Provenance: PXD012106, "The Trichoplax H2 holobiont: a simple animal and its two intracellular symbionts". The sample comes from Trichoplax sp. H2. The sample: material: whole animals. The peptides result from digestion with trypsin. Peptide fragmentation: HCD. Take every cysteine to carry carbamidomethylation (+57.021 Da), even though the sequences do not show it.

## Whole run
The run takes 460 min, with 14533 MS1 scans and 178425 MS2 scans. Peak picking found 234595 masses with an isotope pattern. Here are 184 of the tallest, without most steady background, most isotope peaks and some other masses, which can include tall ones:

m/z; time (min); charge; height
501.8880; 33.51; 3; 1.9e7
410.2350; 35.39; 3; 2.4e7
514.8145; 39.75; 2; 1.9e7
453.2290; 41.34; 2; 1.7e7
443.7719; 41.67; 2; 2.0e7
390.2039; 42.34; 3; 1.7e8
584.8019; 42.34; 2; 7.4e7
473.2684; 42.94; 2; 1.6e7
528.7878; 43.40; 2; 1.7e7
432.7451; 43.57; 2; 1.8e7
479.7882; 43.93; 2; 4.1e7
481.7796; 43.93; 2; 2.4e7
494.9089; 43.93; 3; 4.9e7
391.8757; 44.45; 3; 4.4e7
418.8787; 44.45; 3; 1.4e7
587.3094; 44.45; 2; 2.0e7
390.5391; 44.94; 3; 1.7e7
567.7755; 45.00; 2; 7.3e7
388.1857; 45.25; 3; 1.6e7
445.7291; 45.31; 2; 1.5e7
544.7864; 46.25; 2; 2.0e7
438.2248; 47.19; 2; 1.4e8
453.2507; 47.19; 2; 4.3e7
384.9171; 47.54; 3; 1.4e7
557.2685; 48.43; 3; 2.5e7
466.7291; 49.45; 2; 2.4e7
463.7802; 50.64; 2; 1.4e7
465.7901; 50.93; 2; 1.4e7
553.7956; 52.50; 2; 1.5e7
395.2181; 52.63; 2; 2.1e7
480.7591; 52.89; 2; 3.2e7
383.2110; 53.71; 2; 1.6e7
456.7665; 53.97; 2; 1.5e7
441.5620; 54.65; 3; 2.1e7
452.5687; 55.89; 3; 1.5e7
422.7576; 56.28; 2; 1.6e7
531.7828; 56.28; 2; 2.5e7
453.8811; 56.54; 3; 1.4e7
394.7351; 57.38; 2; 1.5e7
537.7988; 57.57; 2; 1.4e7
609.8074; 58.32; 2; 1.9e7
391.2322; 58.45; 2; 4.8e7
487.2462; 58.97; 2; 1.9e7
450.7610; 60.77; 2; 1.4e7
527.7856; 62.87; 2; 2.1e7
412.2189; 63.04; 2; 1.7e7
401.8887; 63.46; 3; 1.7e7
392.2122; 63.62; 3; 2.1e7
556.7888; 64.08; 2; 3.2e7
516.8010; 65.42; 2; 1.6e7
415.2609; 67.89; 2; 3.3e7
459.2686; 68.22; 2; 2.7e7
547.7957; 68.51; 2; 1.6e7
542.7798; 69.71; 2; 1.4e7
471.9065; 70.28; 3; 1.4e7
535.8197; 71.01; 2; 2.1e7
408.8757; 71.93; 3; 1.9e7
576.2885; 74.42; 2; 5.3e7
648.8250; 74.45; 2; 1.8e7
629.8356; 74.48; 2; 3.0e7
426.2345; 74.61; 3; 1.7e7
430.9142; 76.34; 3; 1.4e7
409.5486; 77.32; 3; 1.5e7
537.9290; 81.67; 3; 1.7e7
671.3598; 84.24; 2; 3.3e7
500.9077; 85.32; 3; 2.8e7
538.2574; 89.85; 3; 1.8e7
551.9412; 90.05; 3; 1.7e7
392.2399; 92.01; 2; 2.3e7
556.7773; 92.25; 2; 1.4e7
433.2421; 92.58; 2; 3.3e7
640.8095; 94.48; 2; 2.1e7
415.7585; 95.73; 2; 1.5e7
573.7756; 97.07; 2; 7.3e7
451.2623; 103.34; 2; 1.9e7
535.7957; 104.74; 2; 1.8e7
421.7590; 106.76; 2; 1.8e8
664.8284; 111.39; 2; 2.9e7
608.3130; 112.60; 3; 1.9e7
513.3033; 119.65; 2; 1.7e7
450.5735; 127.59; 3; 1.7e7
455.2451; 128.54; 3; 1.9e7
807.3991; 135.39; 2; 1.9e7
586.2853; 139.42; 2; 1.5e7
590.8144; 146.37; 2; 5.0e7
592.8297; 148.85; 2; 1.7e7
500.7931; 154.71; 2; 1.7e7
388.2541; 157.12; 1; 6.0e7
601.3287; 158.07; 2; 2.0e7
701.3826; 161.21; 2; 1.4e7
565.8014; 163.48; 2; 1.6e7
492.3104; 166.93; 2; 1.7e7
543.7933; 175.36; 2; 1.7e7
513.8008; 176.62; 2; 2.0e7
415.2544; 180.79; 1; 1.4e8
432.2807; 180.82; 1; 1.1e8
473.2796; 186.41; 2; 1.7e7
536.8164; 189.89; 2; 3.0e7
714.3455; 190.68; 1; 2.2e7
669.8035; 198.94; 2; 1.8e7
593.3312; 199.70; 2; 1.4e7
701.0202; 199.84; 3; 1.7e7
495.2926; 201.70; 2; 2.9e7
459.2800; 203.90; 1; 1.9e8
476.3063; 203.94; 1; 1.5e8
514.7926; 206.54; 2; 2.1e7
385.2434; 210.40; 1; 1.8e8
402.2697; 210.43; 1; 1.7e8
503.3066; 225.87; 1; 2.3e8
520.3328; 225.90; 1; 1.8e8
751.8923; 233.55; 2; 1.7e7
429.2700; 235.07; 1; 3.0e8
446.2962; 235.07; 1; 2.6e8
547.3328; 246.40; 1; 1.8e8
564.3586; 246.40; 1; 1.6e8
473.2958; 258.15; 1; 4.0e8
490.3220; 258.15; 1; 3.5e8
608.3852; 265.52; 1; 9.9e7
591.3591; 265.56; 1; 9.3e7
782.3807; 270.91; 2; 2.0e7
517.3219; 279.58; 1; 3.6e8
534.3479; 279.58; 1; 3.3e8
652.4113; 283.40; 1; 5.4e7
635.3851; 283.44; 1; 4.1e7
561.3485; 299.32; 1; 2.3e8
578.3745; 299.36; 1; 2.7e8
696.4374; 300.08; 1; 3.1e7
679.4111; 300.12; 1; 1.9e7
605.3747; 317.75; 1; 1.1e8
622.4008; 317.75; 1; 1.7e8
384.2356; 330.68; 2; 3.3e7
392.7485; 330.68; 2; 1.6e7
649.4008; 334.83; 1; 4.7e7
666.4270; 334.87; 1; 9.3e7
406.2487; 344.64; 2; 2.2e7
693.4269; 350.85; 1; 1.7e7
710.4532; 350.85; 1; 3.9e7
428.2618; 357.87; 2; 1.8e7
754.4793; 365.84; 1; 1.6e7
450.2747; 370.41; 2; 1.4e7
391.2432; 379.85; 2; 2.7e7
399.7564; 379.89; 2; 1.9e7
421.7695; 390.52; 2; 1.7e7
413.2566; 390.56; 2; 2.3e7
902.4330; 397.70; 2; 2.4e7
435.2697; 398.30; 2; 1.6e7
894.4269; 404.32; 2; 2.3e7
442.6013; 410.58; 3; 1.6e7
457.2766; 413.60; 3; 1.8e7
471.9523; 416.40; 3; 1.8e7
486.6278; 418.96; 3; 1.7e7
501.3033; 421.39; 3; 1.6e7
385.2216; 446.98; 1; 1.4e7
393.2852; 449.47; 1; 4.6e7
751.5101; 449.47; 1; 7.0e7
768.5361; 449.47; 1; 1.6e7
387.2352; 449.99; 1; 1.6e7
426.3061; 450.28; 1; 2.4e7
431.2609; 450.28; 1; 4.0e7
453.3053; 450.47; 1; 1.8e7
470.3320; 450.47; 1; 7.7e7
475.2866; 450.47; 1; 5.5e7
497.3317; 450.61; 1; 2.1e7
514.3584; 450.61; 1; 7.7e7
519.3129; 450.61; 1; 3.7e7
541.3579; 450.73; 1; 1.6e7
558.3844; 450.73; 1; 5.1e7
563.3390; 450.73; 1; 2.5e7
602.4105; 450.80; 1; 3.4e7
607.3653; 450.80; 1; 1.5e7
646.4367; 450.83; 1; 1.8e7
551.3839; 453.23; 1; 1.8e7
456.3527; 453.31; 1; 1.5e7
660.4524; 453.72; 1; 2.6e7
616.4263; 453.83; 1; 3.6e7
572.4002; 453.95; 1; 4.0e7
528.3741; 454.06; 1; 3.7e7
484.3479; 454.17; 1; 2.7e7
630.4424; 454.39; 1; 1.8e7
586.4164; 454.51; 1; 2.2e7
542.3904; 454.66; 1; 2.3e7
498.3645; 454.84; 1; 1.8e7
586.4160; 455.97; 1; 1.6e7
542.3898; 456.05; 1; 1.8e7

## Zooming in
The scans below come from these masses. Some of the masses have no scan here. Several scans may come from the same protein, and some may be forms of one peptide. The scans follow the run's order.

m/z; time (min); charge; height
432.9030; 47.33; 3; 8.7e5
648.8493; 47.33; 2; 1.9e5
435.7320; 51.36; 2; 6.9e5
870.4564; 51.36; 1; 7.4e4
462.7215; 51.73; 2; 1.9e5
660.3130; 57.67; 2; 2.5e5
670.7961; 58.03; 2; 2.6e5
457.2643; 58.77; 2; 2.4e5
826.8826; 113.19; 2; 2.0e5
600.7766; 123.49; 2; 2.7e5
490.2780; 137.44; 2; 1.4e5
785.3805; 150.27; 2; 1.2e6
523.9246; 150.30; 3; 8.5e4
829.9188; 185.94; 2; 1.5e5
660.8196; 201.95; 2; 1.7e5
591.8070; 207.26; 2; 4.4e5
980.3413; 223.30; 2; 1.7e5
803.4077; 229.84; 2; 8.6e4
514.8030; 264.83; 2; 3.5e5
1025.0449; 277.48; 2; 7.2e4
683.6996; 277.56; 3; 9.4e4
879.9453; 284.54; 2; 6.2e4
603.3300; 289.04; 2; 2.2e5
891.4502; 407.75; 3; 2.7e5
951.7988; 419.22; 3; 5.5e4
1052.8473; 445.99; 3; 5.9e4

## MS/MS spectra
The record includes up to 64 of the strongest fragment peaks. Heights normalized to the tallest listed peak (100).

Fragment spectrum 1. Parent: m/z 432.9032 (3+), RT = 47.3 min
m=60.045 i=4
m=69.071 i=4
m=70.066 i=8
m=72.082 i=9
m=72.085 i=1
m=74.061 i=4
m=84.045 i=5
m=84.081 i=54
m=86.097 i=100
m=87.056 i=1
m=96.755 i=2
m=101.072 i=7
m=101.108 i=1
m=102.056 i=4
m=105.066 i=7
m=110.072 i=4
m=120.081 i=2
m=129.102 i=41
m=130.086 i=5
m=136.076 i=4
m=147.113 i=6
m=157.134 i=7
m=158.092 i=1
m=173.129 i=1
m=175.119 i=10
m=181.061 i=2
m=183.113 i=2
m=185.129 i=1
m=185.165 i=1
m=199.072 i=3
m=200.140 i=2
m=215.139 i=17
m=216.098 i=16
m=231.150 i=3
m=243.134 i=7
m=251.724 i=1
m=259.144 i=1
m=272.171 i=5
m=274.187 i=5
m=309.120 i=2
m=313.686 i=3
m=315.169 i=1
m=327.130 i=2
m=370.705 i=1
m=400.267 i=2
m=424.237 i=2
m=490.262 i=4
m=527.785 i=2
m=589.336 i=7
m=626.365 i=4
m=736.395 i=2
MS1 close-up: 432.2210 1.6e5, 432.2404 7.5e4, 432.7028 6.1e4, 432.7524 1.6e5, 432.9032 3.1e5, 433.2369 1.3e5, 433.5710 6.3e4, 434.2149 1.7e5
First choice: IESQVNPEKPR (confidence 98%)
Protein: Selenoprotein H (TRIADDRAFT_56553, B3RYG8, Trichoplax adhaerens)
Fragment annotation: {"60.045": "Imm-S", "70.066": "Imm-P", "72.082": "Imm-V", "84.045": "Imm-E-H2O", "84.081": "Imm-K-NH3", "86.097": "Imm-L/I", "87.056": "Imm-N", "101.072": "Imm-Q", "101.108": "Imm-K", "102.056": "Imm-E", "158.092": "y(1)-NH3", "175.119": "y(1)", "215.139": "a(2)", "216.098": "int(SQ)", "243.134": "b(2)", "272.171": "y(2)", "313.686": "y(5) 2+", "315.169": "int(SQV)", "370.705": "y(6) 2+", "400.267": "y(3)", "527.785": "y(9) 2+", "626.365": "y(5)"}

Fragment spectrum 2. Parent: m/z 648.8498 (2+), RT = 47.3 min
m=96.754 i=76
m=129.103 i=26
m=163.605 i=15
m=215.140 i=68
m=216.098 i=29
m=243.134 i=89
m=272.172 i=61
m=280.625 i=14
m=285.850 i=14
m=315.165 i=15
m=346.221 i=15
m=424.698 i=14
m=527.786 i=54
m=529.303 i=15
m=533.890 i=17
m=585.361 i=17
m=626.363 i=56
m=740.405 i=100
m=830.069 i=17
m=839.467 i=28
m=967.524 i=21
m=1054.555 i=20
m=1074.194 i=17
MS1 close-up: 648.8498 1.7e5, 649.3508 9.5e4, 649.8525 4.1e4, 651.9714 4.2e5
The same neutral mass as scan 1, at another charge and at about the same time. The peaks in common include that scan's b(2), y(2), y(5) and y(9) 2+.
First choice: IESQVNPEKPR (confidence 99%)
Protein: Selenoprotein H (TRIADDRAFT_56553, B3RYG8, Trichoplax adhaerens)
Fragment annotation: {"215.140": "a(2)", "216.098": "int(SQ)", "243.134": "b(2)", "272.172": "y(2)", "315.165": "int(SQV)", "527.786": "y(9) 2+", "529.303": "y(4)", "626.363": "y(5)", "740.405": "y(6)", "839.467": "y(7)", "967.524": "y(8)", "1054.555": "y(9)"}

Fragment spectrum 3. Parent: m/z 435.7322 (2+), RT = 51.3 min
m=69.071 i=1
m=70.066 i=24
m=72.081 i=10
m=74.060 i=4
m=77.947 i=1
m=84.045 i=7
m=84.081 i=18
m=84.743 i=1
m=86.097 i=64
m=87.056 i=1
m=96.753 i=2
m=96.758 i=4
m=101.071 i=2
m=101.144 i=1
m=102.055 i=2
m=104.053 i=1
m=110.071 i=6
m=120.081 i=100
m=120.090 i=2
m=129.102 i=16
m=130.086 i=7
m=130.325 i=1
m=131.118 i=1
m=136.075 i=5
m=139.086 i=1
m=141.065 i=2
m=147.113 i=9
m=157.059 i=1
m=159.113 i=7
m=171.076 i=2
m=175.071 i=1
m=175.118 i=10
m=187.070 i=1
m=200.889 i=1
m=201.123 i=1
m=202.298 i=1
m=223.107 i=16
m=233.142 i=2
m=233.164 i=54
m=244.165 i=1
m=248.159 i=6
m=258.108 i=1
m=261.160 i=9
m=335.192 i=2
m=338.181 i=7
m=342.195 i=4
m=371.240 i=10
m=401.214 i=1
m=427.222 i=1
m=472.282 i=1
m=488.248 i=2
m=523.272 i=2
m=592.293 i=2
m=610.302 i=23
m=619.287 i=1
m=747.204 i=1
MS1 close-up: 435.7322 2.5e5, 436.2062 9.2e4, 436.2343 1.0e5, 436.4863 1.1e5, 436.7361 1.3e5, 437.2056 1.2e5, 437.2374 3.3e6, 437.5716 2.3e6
First choice: FLSSTSTK (confidence 98%)
Protein: Aminopeptidase (TRIADDRAFT_63983, B3S0G8, Trichoplax adhaerens)
Fragment annotation: {"74.060": "Imm-T", "84.081": "Imm-K-NH3", "86.097": "Imm-L/I", "120.081": "Imm-F", "129.102": "y(1)-H2O", "130.086": "y(1)-NH3", "147.113": "y(1)", "157.059": "int(SS-H2O)", "175.071": "int(SS)", "201.123": "int(LS)", "233.164": "a(2)", "248.159": "y(2)", "261.160": "b(2)", "335.192": "y(3)", "427.222": "precursor-NH3 2+", "523.272": "y(5)", "592.293": "y(6)-H2O", "610.302": "y(6)"}

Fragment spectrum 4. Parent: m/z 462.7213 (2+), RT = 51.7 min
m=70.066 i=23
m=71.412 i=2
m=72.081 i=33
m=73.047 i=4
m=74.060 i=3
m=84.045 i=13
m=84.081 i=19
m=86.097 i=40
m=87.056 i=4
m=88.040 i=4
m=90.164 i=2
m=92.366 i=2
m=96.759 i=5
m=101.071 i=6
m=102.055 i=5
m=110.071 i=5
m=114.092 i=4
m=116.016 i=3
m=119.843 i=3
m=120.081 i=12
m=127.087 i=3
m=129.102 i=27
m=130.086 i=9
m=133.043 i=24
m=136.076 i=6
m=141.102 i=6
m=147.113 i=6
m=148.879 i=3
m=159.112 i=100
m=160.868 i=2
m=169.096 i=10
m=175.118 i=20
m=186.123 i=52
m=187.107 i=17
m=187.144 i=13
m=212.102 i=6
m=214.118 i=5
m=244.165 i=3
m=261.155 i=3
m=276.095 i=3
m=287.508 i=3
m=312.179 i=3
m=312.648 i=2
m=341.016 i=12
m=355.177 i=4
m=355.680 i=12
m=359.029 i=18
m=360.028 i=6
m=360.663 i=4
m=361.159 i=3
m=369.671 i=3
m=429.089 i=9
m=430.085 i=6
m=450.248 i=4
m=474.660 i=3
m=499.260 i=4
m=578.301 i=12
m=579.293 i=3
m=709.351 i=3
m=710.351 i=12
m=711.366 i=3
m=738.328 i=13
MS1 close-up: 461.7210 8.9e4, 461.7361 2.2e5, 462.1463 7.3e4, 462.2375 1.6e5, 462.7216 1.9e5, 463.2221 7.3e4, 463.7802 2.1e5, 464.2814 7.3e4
First choice: SVCQQFR (confidence 90%)
Protein: AAA+ ATPase domain-containing protein (TRIADDRAFT_18708, B3RI54, Trichoplax adhaerens)
Fragment annotation: {"72.081": "Imm-V", "84.045": "Imm-Q-NH3", "101.071": "Imm-Q", "120.081": "Imm-F", "133.043": "Imm-C(cam)", "159.112": "a(2)", "169.096": "b(2)-H2O", "175.118": "y(1)", "187.107": "b(2)", "361.159": "y(5)-NH3 2+", "369.671": "y(5) 2+", "450.248": "y(3)", "578.301": "y(4)", "738.328": "y(5)"}

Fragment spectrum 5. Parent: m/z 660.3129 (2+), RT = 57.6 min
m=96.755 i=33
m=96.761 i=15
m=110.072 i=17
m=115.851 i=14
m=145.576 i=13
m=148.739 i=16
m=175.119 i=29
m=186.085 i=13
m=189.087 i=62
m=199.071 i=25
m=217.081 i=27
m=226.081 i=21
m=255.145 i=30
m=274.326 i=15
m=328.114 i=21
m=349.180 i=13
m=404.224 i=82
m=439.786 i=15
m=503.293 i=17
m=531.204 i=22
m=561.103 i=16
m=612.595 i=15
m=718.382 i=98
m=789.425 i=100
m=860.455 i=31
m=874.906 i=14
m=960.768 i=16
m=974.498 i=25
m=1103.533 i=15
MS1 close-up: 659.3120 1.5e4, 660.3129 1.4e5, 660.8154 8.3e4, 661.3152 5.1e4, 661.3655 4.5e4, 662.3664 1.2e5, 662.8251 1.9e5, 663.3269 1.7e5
First choice: DTENAASQVGATR (confidence 99%)
Protein: Coiled-coil domain-containing protein 22 homolog (TRIADDRAFT_30331, B3S6Z6, Trichoplax adhaerens)
Fragment annotation: {"175.119": "y(1)", "186.085": "int(NA)", "189.087": "a(2)", "199.071": "b(2)-H2O", "217.081": "b(2)", "328.114": "b(3)-H2O", "404.224": "y(4)", "503.293": "y(5)", "531.204": "b(5)", "718.382": "y(7)", "789.425": "y(8)", "860.455": "y(9)", "974.498": "y(10)", "1103.533": "y(11)"}

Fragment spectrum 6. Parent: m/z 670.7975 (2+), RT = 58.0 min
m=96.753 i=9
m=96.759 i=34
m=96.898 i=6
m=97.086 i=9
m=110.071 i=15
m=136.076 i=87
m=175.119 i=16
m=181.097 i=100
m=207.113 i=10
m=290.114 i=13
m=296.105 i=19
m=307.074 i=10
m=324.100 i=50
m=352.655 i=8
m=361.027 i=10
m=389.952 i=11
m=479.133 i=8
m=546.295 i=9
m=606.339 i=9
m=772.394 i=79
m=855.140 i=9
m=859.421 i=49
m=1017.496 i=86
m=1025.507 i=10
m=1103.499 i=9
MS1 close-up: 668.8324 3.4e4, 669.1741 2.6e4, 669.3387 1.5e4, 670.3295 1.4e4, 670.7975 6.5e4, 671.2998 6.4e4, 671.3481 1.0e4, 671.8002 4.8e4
First choice: YCGTSPESGNIR (confidence 90%)
Protein: AAA+ ATPase domain-containing protein (TRIADDRAFT_18708, B3RI54, Trichoplax adhaerens)
Fragment annotation: {"136.076": "Imm-Y", "175.119": "y(1)", "296.105": "a(2)", "324.100": "b(2)", "546.295": "y(5)", "772.394": "y(7)", "859.421": "y(8)", "1017.496": "y(10)"}

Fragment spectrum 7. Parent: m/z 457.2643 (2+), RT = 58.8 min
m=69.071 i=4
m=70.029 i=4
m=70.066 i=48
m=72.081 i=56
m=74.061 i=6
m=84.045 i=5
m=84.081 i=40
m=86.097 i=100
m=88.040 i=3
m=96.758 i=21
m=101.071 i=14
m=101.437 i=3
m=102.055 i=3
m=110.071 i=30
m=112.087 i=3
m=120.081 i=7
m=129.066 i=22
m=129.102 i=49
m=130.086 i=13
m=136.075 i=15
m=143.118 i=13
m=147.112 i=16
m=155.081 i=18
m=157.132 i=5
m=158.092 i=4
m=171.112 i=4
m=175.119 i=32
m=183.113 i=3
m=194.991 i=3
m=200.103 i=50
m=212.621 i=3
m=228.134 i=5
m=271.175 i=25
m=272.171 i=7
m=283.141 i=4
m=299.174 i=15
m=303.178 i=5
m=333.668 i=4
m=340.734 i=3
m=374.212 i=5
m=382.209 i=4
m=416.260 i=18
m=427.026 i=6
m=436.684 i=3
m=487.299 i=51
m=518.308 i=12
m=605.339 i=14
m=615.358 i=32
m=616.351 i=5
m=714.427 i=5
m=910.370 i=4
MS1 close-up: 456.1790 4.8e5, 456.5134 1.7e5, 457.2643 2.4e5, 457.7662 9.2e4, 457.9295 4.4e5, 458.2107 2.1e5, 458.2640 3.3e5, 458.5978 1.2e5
First choice: AGAVQALQR (confidence 99%)
Protein: C2 domain-containing protein (TRIADDRAFT_57985, B3S2D7, Trichoplax adhaerens)
Fragment annotation: {"72.081": "Imm-V", "84.045": "Imm-Q-NH3", "86.097": "Imm-L/I", "101.071": "a(2)", "112.087": "Imm-R-NH3", "129.066": "b(2)", "143.118": "int(AV-CO)", "158.092": "y(1)-NH3", "171.112": "int(AV)", "175.119": "y(1)", "200.103": "b(3)", "228.134": "int(VQ)", "271.175": "a(4)", "299.174": "b(4)", "303.178": "y(2)", "416.260": "y(3)", "487.299": "y(4)", "615.358": "y(5)", "714.427": "y(6)"}

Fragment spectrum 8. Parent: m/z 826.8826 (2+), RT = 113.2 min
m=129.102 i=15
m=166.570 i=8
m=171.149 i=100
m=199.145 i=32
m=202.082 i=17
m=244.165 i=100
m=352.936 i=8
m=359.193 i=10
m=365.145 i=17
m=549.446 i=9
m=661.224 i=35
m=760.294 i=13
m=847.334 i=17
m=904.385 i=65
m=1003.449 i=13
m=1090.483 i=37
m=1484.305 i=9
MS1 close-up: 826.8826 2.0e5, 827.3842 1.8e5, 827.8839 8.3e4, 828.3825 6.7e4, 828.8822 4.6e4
First choice: VVSNYSVGCDNVDPK (confidence 90%)
Protein: D-isomer specific 2-hydroxyacid dehydrogenase NAD-binding domain-containing protein (TRIADDRAFT_30178, B3S6L4, Trichoplax adhaerens)
Fragment annotation: {"129.102": "y(1)-H2O", "171.149": "a(2)", "199.145": "b(2)", "202.082": "int(SN)", "244.165": "y(2)", "359.193": "y(3)", "365.145": "int(SNY)", "904.385": "y(8)", "1003.449": "y(9)", "1090.483": "y(10)"}

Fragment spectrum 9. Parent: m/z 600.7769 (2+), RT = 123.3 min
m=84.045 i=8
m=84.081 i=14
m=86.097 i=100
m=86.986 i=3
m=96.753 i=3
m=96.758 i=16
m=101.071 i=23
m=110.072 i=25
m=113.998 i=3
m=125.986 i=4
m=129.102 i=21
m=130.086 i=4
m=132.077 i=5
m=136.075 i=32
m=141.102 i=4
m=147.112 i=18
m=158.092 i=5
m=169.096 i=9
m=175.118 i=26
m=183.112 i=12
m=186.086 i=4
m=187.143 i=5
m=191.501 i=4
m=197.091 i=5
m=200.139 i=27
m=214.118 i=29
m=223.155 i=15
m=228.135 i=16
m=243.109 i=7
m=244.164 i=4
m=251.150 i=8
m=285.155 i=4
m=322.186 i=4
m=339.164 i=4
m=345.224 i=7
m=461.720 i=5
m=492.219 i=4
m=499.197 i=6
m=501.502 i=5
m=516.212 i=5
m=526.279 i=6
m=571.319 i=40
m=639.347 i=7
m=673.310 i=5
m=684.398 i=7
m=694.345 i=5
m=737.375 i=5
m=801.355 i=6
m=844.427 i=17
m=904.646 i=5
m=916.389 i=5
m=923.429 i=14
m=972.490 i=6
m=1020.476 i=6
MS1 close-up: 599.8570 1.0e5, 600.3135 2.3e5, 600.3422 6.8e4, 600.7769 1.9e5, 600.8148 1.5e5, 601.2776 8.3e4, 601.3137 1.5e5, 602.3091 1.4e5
First choice: VNADQM[+15.9949]GFFR (confidence 90%)
Protein: Aminopeptidase (TRIADDRAFT_63983, B3S0G8, Trichoplax adhaerens)
Fragment annotation: {"84.045": "Imm-Q-NH3", "101.071": "Imm-Q", "158.092": "y(1)-NH3", "175.118": "y(1)", "197.091": "b(2)-NH3", "214.118": "b(2)", "285.155": "b(3)", "322.186": "y(2)", "526.279": "y(4)", "673.310": "y(5)", "916.389": "y(7)", "923.429": "y(8)-CH4SO"}

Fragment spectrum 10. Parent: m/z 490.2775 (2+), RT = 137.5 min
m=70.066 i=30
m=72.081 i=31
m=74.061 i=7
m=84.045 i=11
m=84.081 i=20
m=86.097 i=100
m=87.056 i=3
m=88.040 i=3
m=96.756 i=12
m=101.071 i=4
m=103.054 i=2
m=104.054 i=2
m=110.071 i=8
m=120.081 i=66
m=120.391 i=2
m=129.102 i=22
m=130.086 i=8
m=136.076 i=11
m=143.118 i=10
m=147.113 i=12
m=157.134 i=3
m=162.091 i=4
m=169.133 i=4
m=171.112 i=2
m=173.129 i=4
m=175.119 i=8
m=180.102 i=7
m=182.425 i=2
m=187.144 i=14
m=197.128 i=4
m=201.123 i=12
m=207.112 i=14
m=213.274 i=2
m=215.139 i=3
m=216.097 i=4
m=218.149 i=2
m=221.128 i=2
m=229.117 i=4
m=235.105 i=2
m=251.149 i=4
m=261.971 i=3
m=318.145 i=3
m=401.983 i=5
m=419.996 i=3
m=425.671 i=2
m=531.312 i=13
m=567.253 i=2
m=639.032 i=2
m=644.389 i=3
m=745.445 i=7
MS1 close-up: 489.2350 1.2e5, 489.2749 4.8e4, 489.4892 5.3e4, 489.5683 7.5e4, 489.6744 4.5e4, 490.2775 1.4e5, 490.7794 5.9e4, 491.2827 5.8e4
First choice: FSTIIEAAK (confidence 98%)
Protein: C2 domain-containing protein (TRIADDRAFT_57985, B3S2D7, Trichoplax adhaerens)
Fragment annotation: {"74.061": "Imm-T", "84.045": "Imm-E-H2O", "84.081": "Imm-K-NH3", "86.097": "Imm-L/I", "120.081": "Imm-F", "129.102": "y(1)-H2O", "130.086": "y(1)-NH3", "147.113": "y(1)", "187.144": "int(TI-CO)", "197.128": "int(TI-H2O)", "201.123": "y(2)-NH3", "207.112": "a(2)", "215.139": "int(TI)", "218.149": "y(2)", "235.105": "b(2)", "318.145": "b(3)-H2O", "531.312": "y(5)", "644.389": "y(6)", "745.445": "y(7)"}

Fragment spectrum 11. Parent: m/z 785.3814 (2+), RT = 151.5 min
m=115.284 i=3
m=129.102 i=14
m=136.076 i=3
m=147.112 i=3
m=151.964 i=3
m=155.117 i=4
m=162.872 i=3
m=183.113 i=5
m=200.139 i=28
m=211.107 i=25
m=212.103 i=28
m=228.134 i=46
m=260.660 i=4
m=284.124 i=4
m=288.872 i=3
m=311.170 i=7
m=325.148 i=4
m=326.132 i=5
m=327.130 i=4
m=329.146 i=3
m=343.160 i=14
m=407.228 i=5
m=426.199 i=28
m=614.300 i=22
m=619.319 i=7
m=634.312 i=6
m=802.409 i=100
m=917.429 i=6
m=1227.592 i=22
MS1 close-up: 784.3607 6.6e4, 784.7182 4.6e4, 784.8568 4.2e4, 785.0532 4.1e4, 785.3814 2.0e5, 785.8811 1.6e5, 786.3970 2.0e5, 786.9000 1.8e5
First choice: NLDPNVDPPSNPYK (confidence 90%)
Protein: Aminopeptidase (TRIADDRAFT_63983, B3S0G8, Trichoplax adhaerens)
Fragment annotation: {"129.102": "y(1)-H2O", "136.076": "Imm-Y", "147.112": "y(1)", "200.139": "a(2)", "211.107": "b(2)-NH3", "212.103": "int(PN)", "228.134": "b(2)", "311.170": "int(PNV)", "325.148": "b(3)-H2O", "326.132": "b(3)-NH3", "327.130": "int(DPN)", "329.146": "int(NVD)", "343.160": "b(3)", "407.228": "y(3)", "426.199": "int(DPNV)", "614.300": "y(11) 2+", "802.409": "y(7)", "917.429": "y(8)", "1227.592": "y(11)"}

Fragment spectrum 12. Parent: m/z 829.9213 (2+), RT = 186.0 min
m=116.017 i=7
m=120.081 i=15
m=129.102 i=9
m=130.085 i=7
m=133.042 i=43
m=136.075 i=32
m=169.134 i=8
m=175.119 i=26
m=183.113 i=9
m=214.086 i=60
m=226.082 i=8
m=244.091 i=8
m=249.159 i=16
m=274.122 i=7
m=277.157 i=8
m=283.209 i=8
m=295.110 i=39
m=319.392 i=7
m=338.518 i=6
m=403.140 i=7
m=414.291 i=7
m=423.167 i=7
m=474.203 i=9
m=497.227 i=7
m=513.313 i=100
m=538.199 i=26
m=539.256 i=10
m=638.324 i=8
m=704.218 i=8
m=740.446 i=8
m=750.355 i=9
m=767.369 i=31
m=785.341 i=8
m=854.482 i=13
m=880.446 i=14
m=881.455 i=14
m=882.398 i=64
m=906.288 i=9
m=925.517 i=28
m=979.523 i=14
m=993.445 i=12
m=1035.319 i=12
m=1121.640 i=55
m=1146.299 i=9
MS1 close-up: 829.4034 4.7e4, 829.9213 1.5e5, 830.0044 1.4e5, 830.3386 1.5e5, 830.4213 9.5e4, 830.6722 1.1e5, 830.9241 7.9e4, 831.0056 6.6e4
First choice: FM[+15.9949]QDPVANNIPGAIR (confidence 99%)
Protein: Aminopeptidase (TRIADDRAFT_63983, B3S0G8, Trichoplax adhaerens)
Fragment annotation: {"120.081": "Imm-F", "175.119": "y(1)", "295.110": "b(2)", "423.167": "b(3)", "513.313": "y(5)", "538.199": "b(4)", "740.446": "y(7)", "854.482": "y(8)", "925.517": "y(9)", "1121.640": "y(11)"}

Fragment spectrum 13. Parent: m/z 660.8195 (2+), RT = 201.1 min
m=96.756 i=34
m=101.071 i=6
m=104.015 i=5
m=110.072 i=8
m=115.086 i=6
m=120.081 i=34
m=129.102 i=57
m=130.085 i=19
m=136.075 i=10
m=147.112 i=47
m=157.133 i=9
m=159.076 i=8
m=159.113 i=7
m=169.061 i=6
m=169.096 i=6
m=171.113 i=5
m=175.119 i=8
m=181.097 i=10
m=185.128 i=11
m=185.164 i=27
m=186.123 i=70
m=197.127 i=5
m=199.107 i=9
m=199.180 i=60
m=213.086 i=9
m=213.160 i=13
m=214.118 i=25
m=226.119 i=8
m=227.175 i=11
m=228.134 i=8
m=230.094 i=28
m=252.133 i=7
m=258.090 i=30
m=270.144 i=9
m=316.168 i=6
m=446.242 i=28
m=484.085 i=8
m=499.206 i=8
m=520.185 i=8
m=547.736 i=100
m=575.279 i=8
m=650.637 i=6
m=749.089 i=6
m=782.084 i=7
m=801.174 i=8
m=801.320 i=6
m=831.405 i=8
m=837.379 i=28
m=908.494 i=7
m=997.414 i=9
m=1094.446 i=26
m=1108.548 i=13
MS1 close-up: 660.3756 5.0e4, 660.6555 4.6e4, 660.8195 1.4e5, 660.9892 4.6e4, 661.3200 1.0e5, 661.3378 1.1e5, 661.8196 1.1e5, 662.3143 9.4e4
First choice: ILPCFDEPAMK (confidence 99%)
Protein: Aminopeptidase (TRIADDRAFT_63983, B3S0G8, Trichoplax adhaerens)
Fragment annotation: {"120.081": "Imm-F", "129.102": "y(1)-H2O", "130.085": "y(1)-NH3", "147.112": "y(1)", "169.096": "int(PA)", "199.180": "a(2)", "227.175": "b(2)", "230.094": "int(PC-CO)", "258.090": "int(PC)", "446.242": "y(4)", "499.206": "y(8) 2+", "520.185": "int(PCFD)", "547.736": "y(9) 2+", "575.279": "y(5)", "837.379": "y(7)", "997.414": "y(8)", "1094.446": "y(9)"}

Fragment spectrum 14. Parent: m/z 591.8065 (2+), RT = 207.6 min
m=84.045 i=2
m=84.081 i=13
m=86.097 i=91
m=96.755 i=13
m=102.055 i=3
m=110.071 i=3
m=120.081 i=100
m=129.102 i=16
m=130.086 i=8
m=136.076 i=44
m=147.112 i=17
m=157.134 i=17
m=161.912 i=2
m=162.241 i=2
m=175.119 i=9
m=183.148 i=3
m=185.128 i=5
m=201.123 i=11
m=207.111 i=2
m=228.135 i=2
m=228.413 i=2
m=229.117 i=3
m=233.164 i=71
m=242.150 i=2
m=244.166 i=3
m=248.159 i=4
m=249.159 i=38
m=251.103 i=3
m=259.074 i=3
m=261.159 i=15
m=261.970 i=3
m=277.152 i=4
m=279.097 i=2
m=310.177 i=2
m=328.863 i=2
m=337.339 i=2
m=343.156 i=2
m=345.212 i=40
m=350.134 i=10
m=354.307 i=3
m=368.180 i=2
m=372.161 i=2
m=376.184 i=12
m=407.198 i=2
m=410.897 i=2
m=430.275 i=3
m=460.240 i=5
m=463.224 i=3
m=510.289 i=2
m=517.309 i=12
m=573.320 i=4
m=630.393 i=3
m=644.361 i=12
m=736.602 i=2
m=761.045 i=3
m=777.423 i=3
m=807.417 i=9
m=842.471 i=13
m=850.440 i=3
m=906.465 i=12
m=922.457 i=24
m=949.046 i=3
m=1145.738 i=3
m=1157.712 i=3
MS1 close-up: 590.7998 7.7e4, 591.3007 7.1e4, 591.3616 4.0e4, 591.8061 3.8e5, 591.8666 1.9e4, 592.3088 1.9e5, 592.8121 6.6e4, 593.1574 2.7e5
First choice: FLDYAIDPTK (confidence 99%)
Protein: Aminopeptidase (TRIADDRAFT_63983, B3S0G8, Trichoplax adhaerens)
Fragment annotation: {"84.081": "Imm-K-NH3", "86.097": "Imm-L/I", "120.081": "Imm-F", "129.102": "y(1)-H2O", "130.086": "y(1)-NH3", "136.076": "Imm-Y", "147.112": "y(1)", "157.134": "int(AI-CO)", "185.128": "int(AI)", "201.123": "int(LD-CO)", "229.117": "int(LD)", "233.164": "a(2)", "248.159": "y(2)", "251.103": "int(DY-CO)", "261.159": "b(2)", "279.097": "int(DY)", "345.212": "y(3)", "350.134": "int(DYA)", "376.184": "b(3)", "460.240": "y(4)", "573.320": "y(5)", "644.361": "y(6)", "807.417": "y(7)", "922.457": "y(8)"}

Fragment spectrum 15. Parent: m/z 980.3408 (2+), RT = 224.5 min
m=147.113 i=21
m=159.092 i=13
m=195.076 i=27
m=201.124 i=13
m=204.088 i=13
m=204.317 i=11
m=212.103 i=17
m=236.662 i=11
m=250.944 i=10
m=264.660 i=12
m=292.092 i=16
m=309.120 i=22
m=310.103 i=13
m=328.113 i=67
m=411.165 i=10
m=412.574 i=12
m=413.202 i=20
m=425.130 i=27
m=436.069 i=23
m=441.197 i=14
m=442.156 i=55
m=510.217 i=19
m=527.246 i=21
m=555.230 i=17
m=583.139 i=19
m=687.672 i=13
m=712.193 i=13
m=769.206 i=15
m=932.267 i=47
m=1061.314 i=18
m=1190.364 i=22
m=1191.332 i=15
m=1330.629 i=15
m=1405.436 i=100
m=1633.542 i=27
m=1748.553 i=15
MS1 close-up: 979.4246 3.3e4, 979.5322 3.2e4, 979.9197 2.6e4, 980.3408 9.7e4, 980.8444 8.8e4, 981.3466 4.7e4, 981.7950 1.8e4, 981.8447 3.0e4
First choice: no reliable match

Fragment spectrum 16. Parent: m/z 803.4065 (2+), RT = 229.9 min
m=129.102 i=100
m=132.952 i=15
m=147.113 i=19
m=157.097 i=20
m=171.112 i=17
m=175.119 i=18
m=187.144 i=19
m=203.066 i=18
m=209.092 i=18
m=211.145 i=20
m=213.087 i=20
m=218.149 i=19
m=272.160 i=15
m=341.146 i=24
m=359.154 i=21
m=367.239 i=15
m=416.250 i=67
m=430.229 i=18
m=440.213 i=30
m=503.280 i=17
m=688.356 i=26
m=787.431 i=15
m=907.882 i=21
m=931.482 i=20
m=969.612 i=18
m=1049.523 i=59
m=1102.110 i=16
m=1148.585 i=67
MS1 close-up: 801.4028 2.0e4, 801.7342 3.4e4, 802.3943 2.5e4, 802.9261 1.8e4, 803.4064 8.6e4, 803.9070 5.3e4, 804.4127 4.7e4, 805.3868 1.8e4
First choice: GVDSVVDFVNASPTAK (confidence 99%)
Protein: Enoyl reductase (ER) domain-containing protein (TRIADDRAFT_29716, B3S5X9, Trichoplax adhaerens)
Fragment annotation: {"129.102": "a(2)", "147.113": "y(1)", "157.097": "b(2)", "203.066": "int(DS)", "218.149": "y(2)", "341.146": "b(4)-H2O", "359.154": "b(4)", "416.250": "y(4)", "440.213": "b(5)-H2O", "503.280": "y(5)", "688.356": "y(7)", "787.431": "y(8)", "1049.523": "y(10)", "1148.585": "y(11)"}

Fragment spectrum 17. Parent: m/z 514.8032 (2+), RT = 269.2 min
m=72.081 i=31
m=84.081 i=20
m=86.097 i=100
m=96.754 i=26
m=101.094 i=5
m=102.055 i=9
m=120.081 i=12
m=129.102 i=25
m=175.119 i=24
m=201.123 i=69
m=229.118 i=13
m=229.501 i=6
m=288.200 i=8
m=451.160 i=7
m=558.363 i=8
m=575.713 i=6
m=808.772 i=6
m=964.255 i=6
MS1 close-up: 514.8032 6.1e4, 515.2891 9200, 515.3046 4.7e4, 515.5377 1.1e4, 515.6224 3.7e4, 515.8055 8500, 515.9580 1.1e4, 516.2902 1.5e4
First choice: unidentified

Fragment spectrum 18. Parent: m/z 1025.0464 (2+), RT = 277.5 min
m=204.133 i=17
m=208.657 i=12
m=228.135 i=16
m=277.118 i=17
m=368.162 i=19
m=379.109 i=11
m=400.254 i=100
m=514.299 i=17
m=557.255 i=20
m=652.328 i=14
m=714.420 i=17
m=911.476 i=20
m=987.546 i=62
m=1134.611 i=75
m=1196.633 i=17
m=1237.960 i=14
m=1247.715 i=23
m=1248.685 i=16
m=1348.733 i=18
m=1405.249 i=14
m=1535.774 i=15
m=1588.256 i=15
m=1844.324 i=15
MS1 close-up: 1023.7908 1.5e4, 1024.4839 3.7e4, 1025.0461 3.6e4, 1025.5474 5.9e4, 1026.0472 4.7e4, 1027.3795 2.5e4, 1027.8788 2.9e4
First choice: INPSSTTTIFSSVSLNPVGK (confidence 90%)
Protein: Aminopeptidase (TRIADDRAFT_63983, B3S0G8, Trichoplax adhaerens)
Fragment annotation: {"204.133": "y(2)", "228.135": "b(2)", "400.254": "y(4)", "514.299": "y(5)", "714.420": "y(7)", "911.476": "y(18) 2+", "987.546": "y(10)", "1134.611": "y(11)", "1247.715": "y(12)", "1348.733": "y(13)", "1535.774": "b(15)"}

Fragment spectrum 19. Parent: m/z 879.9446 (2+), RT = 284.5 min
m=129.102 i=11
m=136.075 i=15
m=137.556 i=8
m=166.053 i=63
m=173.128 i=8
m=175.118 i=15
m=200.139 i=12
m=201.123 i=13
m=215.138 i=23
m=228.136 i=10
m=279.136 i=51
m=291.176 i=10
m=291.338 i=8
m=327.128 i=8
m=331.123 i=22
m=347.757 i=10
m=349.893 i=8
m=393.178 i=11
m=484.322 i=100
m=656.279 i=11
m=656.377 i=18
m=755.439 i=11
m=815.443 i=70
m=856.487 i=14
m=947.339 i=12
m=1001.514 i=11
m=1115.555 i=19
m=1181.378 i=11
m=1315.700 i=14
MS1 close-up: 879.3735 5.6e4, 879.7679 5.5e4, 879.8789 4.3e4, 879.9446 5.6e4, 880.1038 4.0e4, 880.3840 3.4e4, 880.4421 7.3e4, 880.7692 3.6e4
First choice: SGADLTVNWPGNTWIK (confidence 90%)
Protein: Aminopeptidase (TRIADDRAFT_63983, B3S0G8, Trichoplax adhaerens)
Fragment annotation: {"129.102": "y(1)-H2O", "331.123": "b(4)", "815.443": "y(7)", "1001.514": "y(8)", "1115.555": "y(9)"}

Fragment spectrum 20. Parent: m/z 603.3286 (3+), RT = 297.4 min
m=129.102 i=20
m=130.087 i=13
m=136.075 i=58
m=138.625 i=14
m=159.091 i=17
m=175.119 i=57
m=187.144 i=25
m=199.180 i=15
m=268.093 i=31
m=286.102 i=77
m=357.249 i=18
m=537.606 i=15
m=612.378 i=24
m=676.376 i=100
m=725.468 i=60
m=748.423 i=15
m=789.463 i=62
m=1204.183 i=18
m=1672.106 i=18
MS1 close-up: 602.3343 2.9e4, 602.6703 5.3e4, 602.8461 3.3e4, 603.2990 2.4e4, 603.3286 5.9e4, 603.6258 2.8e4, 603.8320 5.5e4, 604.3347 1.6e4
First choice: no reliable match

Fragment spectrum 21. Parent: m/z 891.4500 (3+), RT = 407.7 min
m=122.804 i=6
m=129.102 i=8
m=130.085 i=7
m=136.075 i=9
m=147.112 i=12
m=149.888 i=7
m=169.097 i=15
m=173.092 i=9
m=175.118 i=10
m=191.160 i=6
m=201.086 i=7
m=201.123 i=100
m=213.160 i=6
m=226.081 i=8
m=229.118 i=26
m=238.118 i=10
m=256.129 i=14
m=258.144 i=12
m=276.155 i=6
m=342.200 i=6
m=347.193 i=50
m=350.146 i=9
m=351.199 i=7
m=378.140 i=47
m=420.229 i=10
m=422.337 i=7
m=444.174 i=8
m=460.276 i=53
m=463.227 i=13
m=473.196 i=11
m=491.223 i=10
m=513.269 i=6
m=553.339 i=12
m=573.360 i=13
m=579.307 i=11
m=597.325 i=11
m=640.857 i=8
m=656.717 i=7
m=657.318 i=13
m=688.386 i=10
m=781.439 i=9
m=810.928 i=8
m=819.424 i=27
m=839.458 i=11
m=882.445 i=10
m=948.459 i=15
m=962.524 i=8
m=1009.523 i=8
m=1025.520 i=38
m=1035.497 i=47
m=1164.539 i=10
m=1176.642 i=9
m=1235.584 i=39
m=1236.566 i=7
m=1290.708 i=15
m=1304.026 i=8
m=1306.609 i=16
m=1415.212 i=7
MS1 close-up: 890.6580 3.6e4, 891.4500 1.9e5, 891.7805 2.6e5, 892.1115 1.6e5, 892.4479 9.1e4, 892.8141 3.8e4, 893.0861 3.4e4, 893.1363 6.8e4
First choice: DIPASLLATNAADLAAESEMDILAEK (confidence 99%)
Protein: Coiled-coil domain-containing protein 22 homolog (TRIADDRAFT_30331, B3S6Z6, Trichoplax adhaerens)
Fragment annotation: {"129.102": "y(1)-H2O", "130.085": "y(1)-NH3", "147.112": "y(1)", "169.097": "int(PA)", "173.092": "int(AT)", "201.086": "int(AE)", "201.123": "a(2)", "229.118": "b(2)", "238.118": "int(PAS-H2O)", "256.129": "int(PAS)", "258.144": "y(2)-H2O", "276.155": "y(2)", "342.200": "int(DIL)", "347.193": "y(3)", "460.276": "y(4)", "573.360": "y(5)", "579.307": "b(6)-H2O", "597.325": "b(6)", "688.386": "y(6)", "781.439": "b(8)", "819.424": "y(7)", "948.459": "y(8)", "1035.497": "y(9)", "1164.539": "y(10)", "1235.584": "y(11)", "1306.609": "y(12)"}

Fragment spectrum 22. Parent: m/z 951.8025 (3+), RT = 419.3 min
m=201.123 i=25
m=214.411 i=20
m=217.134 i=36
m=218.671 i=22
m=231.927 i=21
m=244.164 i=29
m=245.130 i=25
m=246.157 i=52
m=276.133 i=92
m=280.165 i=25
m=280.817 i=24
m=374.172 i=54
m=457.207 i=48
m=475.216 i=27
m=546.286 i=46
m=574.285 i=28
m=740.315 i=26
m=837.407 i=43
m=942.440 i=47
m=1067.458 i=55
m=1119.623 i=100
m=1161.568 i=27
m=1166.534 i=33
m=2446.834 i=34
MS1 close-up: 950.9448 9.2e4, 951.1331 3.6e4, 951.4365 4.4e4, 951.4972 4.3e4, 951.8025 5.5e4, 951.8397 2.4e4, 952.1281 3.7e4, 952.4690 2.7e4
First choice: FQPTVVMSSYLLAFTVDDFESVEAR isolated at M+2 (confidence 55%)
Protein: Aminopeptidase (TRIADDRAFT_63983, B3S0G8, Trichoplax adhaerens), if the peptide is right
Fragment annotation: {"246.157": "y(2)", "276.133": "b(2)", "457.207": "b(4)-NH3", "837.407": "y(7)", "1067.458": "y(9)", "1166.534": "y(10)"}

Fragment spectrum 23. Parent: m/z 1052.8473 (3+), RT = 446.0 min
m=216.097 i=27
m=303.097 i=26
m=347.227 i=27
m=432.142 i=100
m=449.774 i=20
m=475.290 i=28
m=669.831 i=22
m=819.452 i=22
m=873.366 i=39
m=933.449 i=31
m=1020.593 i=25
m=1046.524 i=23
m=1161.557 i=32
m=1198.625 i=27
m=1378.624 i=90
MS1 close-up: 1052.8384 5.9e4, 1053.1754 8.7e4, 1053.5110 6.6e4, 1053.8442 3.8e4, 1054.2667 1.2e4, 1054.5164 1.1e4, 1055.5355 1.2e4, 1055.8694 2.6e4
First choice: [+42.0106]-MEEVDNIILHTLSQIGCDLEDDVQSLK (confidence 90%)
Protein: Coiled-coil domain-containing protein 22 homolog (TRIADDRAFT_30331, B3S6Z6, Trichoplax adhaerens)
Fragment annotation: {"216.097": "int(SQ)", "303.097": "b(2)", "347.227": "y(3)", "432.142": "b(3)", "475.290": "y(4)", "873.366": "b(7)", "933.449": "y(8)", "1046.524": "y(9)", "1161.557": "y(10)", "1378.624": "y(12)"}

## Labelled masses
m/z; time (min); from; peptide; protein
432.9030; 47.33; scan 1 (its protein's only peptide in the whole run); IESQVNPEKPR; Selenoprotein H (B3RYG8) (rests on one peptide)
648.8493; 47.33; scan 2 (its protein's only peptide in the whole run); IESQVNPEKPR; Selenoprotein H (B3RYG8) (rests on one peptide)
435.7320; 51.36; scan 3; FLSSTSTK; Aminopeptidase (B3S0G8)
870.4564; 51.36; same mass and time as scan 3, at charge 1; FLSSTSTK; Aminopeptidase (B3S0G8)
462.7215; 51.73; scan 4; SVCQQFR; AAA+ ATPase domain-containing protein (B3RI54)
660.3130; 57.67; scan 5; DTENAASQVGATR; Coiled-coil domain-containing protein 22 homolog (B3S6Z6)
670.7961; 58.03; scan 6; YCGTSPESGNIR; AAA+ ATPase domain-containing protein (B3RI54)
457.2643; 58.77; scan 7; AGAVQALQR; C2 domain-containing protein (B3S2D7)
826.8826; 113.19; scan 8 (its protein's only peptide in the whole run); VVSNYSVGCDNVDPK; D-isomer specific 2-hydroxyacid dehydrogenase NAD-binding domain-containing protein (B3S6L4) (rests on one peptide)
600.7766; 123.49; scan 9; VNADQM[+15.9949]GFFR; Aminopeptidase (B3S0G8)
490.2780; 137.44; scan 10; FSTIIEAAK; C2 domain-containing protein (B3S2D7)
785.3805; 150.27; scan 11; NLDPNVDPPSNPYK; Aminopeptidase (B3S0G8)
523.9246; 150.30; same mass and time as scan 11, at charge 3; NLDPNVDPPSNPYK; Aminopeptidase (B3S0G8)
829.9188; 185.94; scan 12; FM[+15.9949]QDPVANNIPGAIR; Aminopeptidase (B3S0G8)
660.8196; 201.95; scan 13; ILPCFDEPAMK; Aminopeptidase (B3S0G8)
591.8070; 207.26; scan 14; FLDYAIDPTK; Aminopeptidase (B3S0G8)
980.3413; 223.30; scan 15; not assigned; -
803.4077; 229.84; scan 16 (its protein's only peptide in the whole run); GVDSVVDFVNASPTAK; Enoyl reductase (ER) domain-containing protein (B3S5X9) (rests on one peptide)
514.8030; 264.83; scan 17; not assigned; -
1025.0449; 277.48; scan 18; INPSSTTTIFSSVSLNPVGK; Aminopeptidase (B3S0G8)
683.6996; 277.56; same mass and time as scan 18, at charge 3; INPSSTTTIFSSVSLNPVGK; Aminopeptidase (B3S0G8)
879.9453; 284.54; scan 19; SGADLTVNWPGNTWIK; Aminopeptidase (B3S0G8)
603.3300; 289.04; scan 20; not assigned; -
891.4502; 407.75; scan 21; DIPASLLATNAADLAAESEMDILAEK; Coiled-coil domain-containing protein 22 homolog (B3S6Z6)
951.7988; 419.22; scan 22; FQPTVVMSSYLLAFTVDDFESVEAR isolated at M+2 (uncertain); Aminopeptidase (B3S0G8), if the peptide is right
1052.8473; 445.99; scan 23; [+42.0106]-MEEVDNIILHTLSQIGCDLEDDVQSLK; Coiled-coil domain-containing protein 22 homolog (B3S6Z6)

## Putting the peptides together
- Scans 3, 9, 11, 12, 13, 14, 18 and 19: 8 peptides of Aminopeptidase (TRIADDRAFT_63983, B3S0G8, Trichoplax adhaerens). These scans cover residues 211-221, 358-365, 549-562, 592-617, 691-705 and 756-785 of its 874 residues. Scan 22 may belong here too.
- Scans 4 and 6: 2 peptides of AAA+ ATPase domain-containing protein (TRIADDRAFT_18708, B3RI54, Trichoplax adhaerens). These scans cover residues 393-404 and 409-415 of its 523 residues.
- Scans 5, 21 and 23: 3 peptides of Coiled-coil domain-containing protein 22 homolog (TRIADDRAFT_30331, B3S6Z6, Trichoplax adhaerens). These scans cover residues 1-27, 214-239 and 316-328 of its 641 residues.
- Scans 7 and 10: 2 peptides of C2 domain-containing protein (TRIADDRAFT_57985, B3S2D7, Trichoplax adhaerens). These scans cover residues 259-267 and 893-901 of its 920 residues.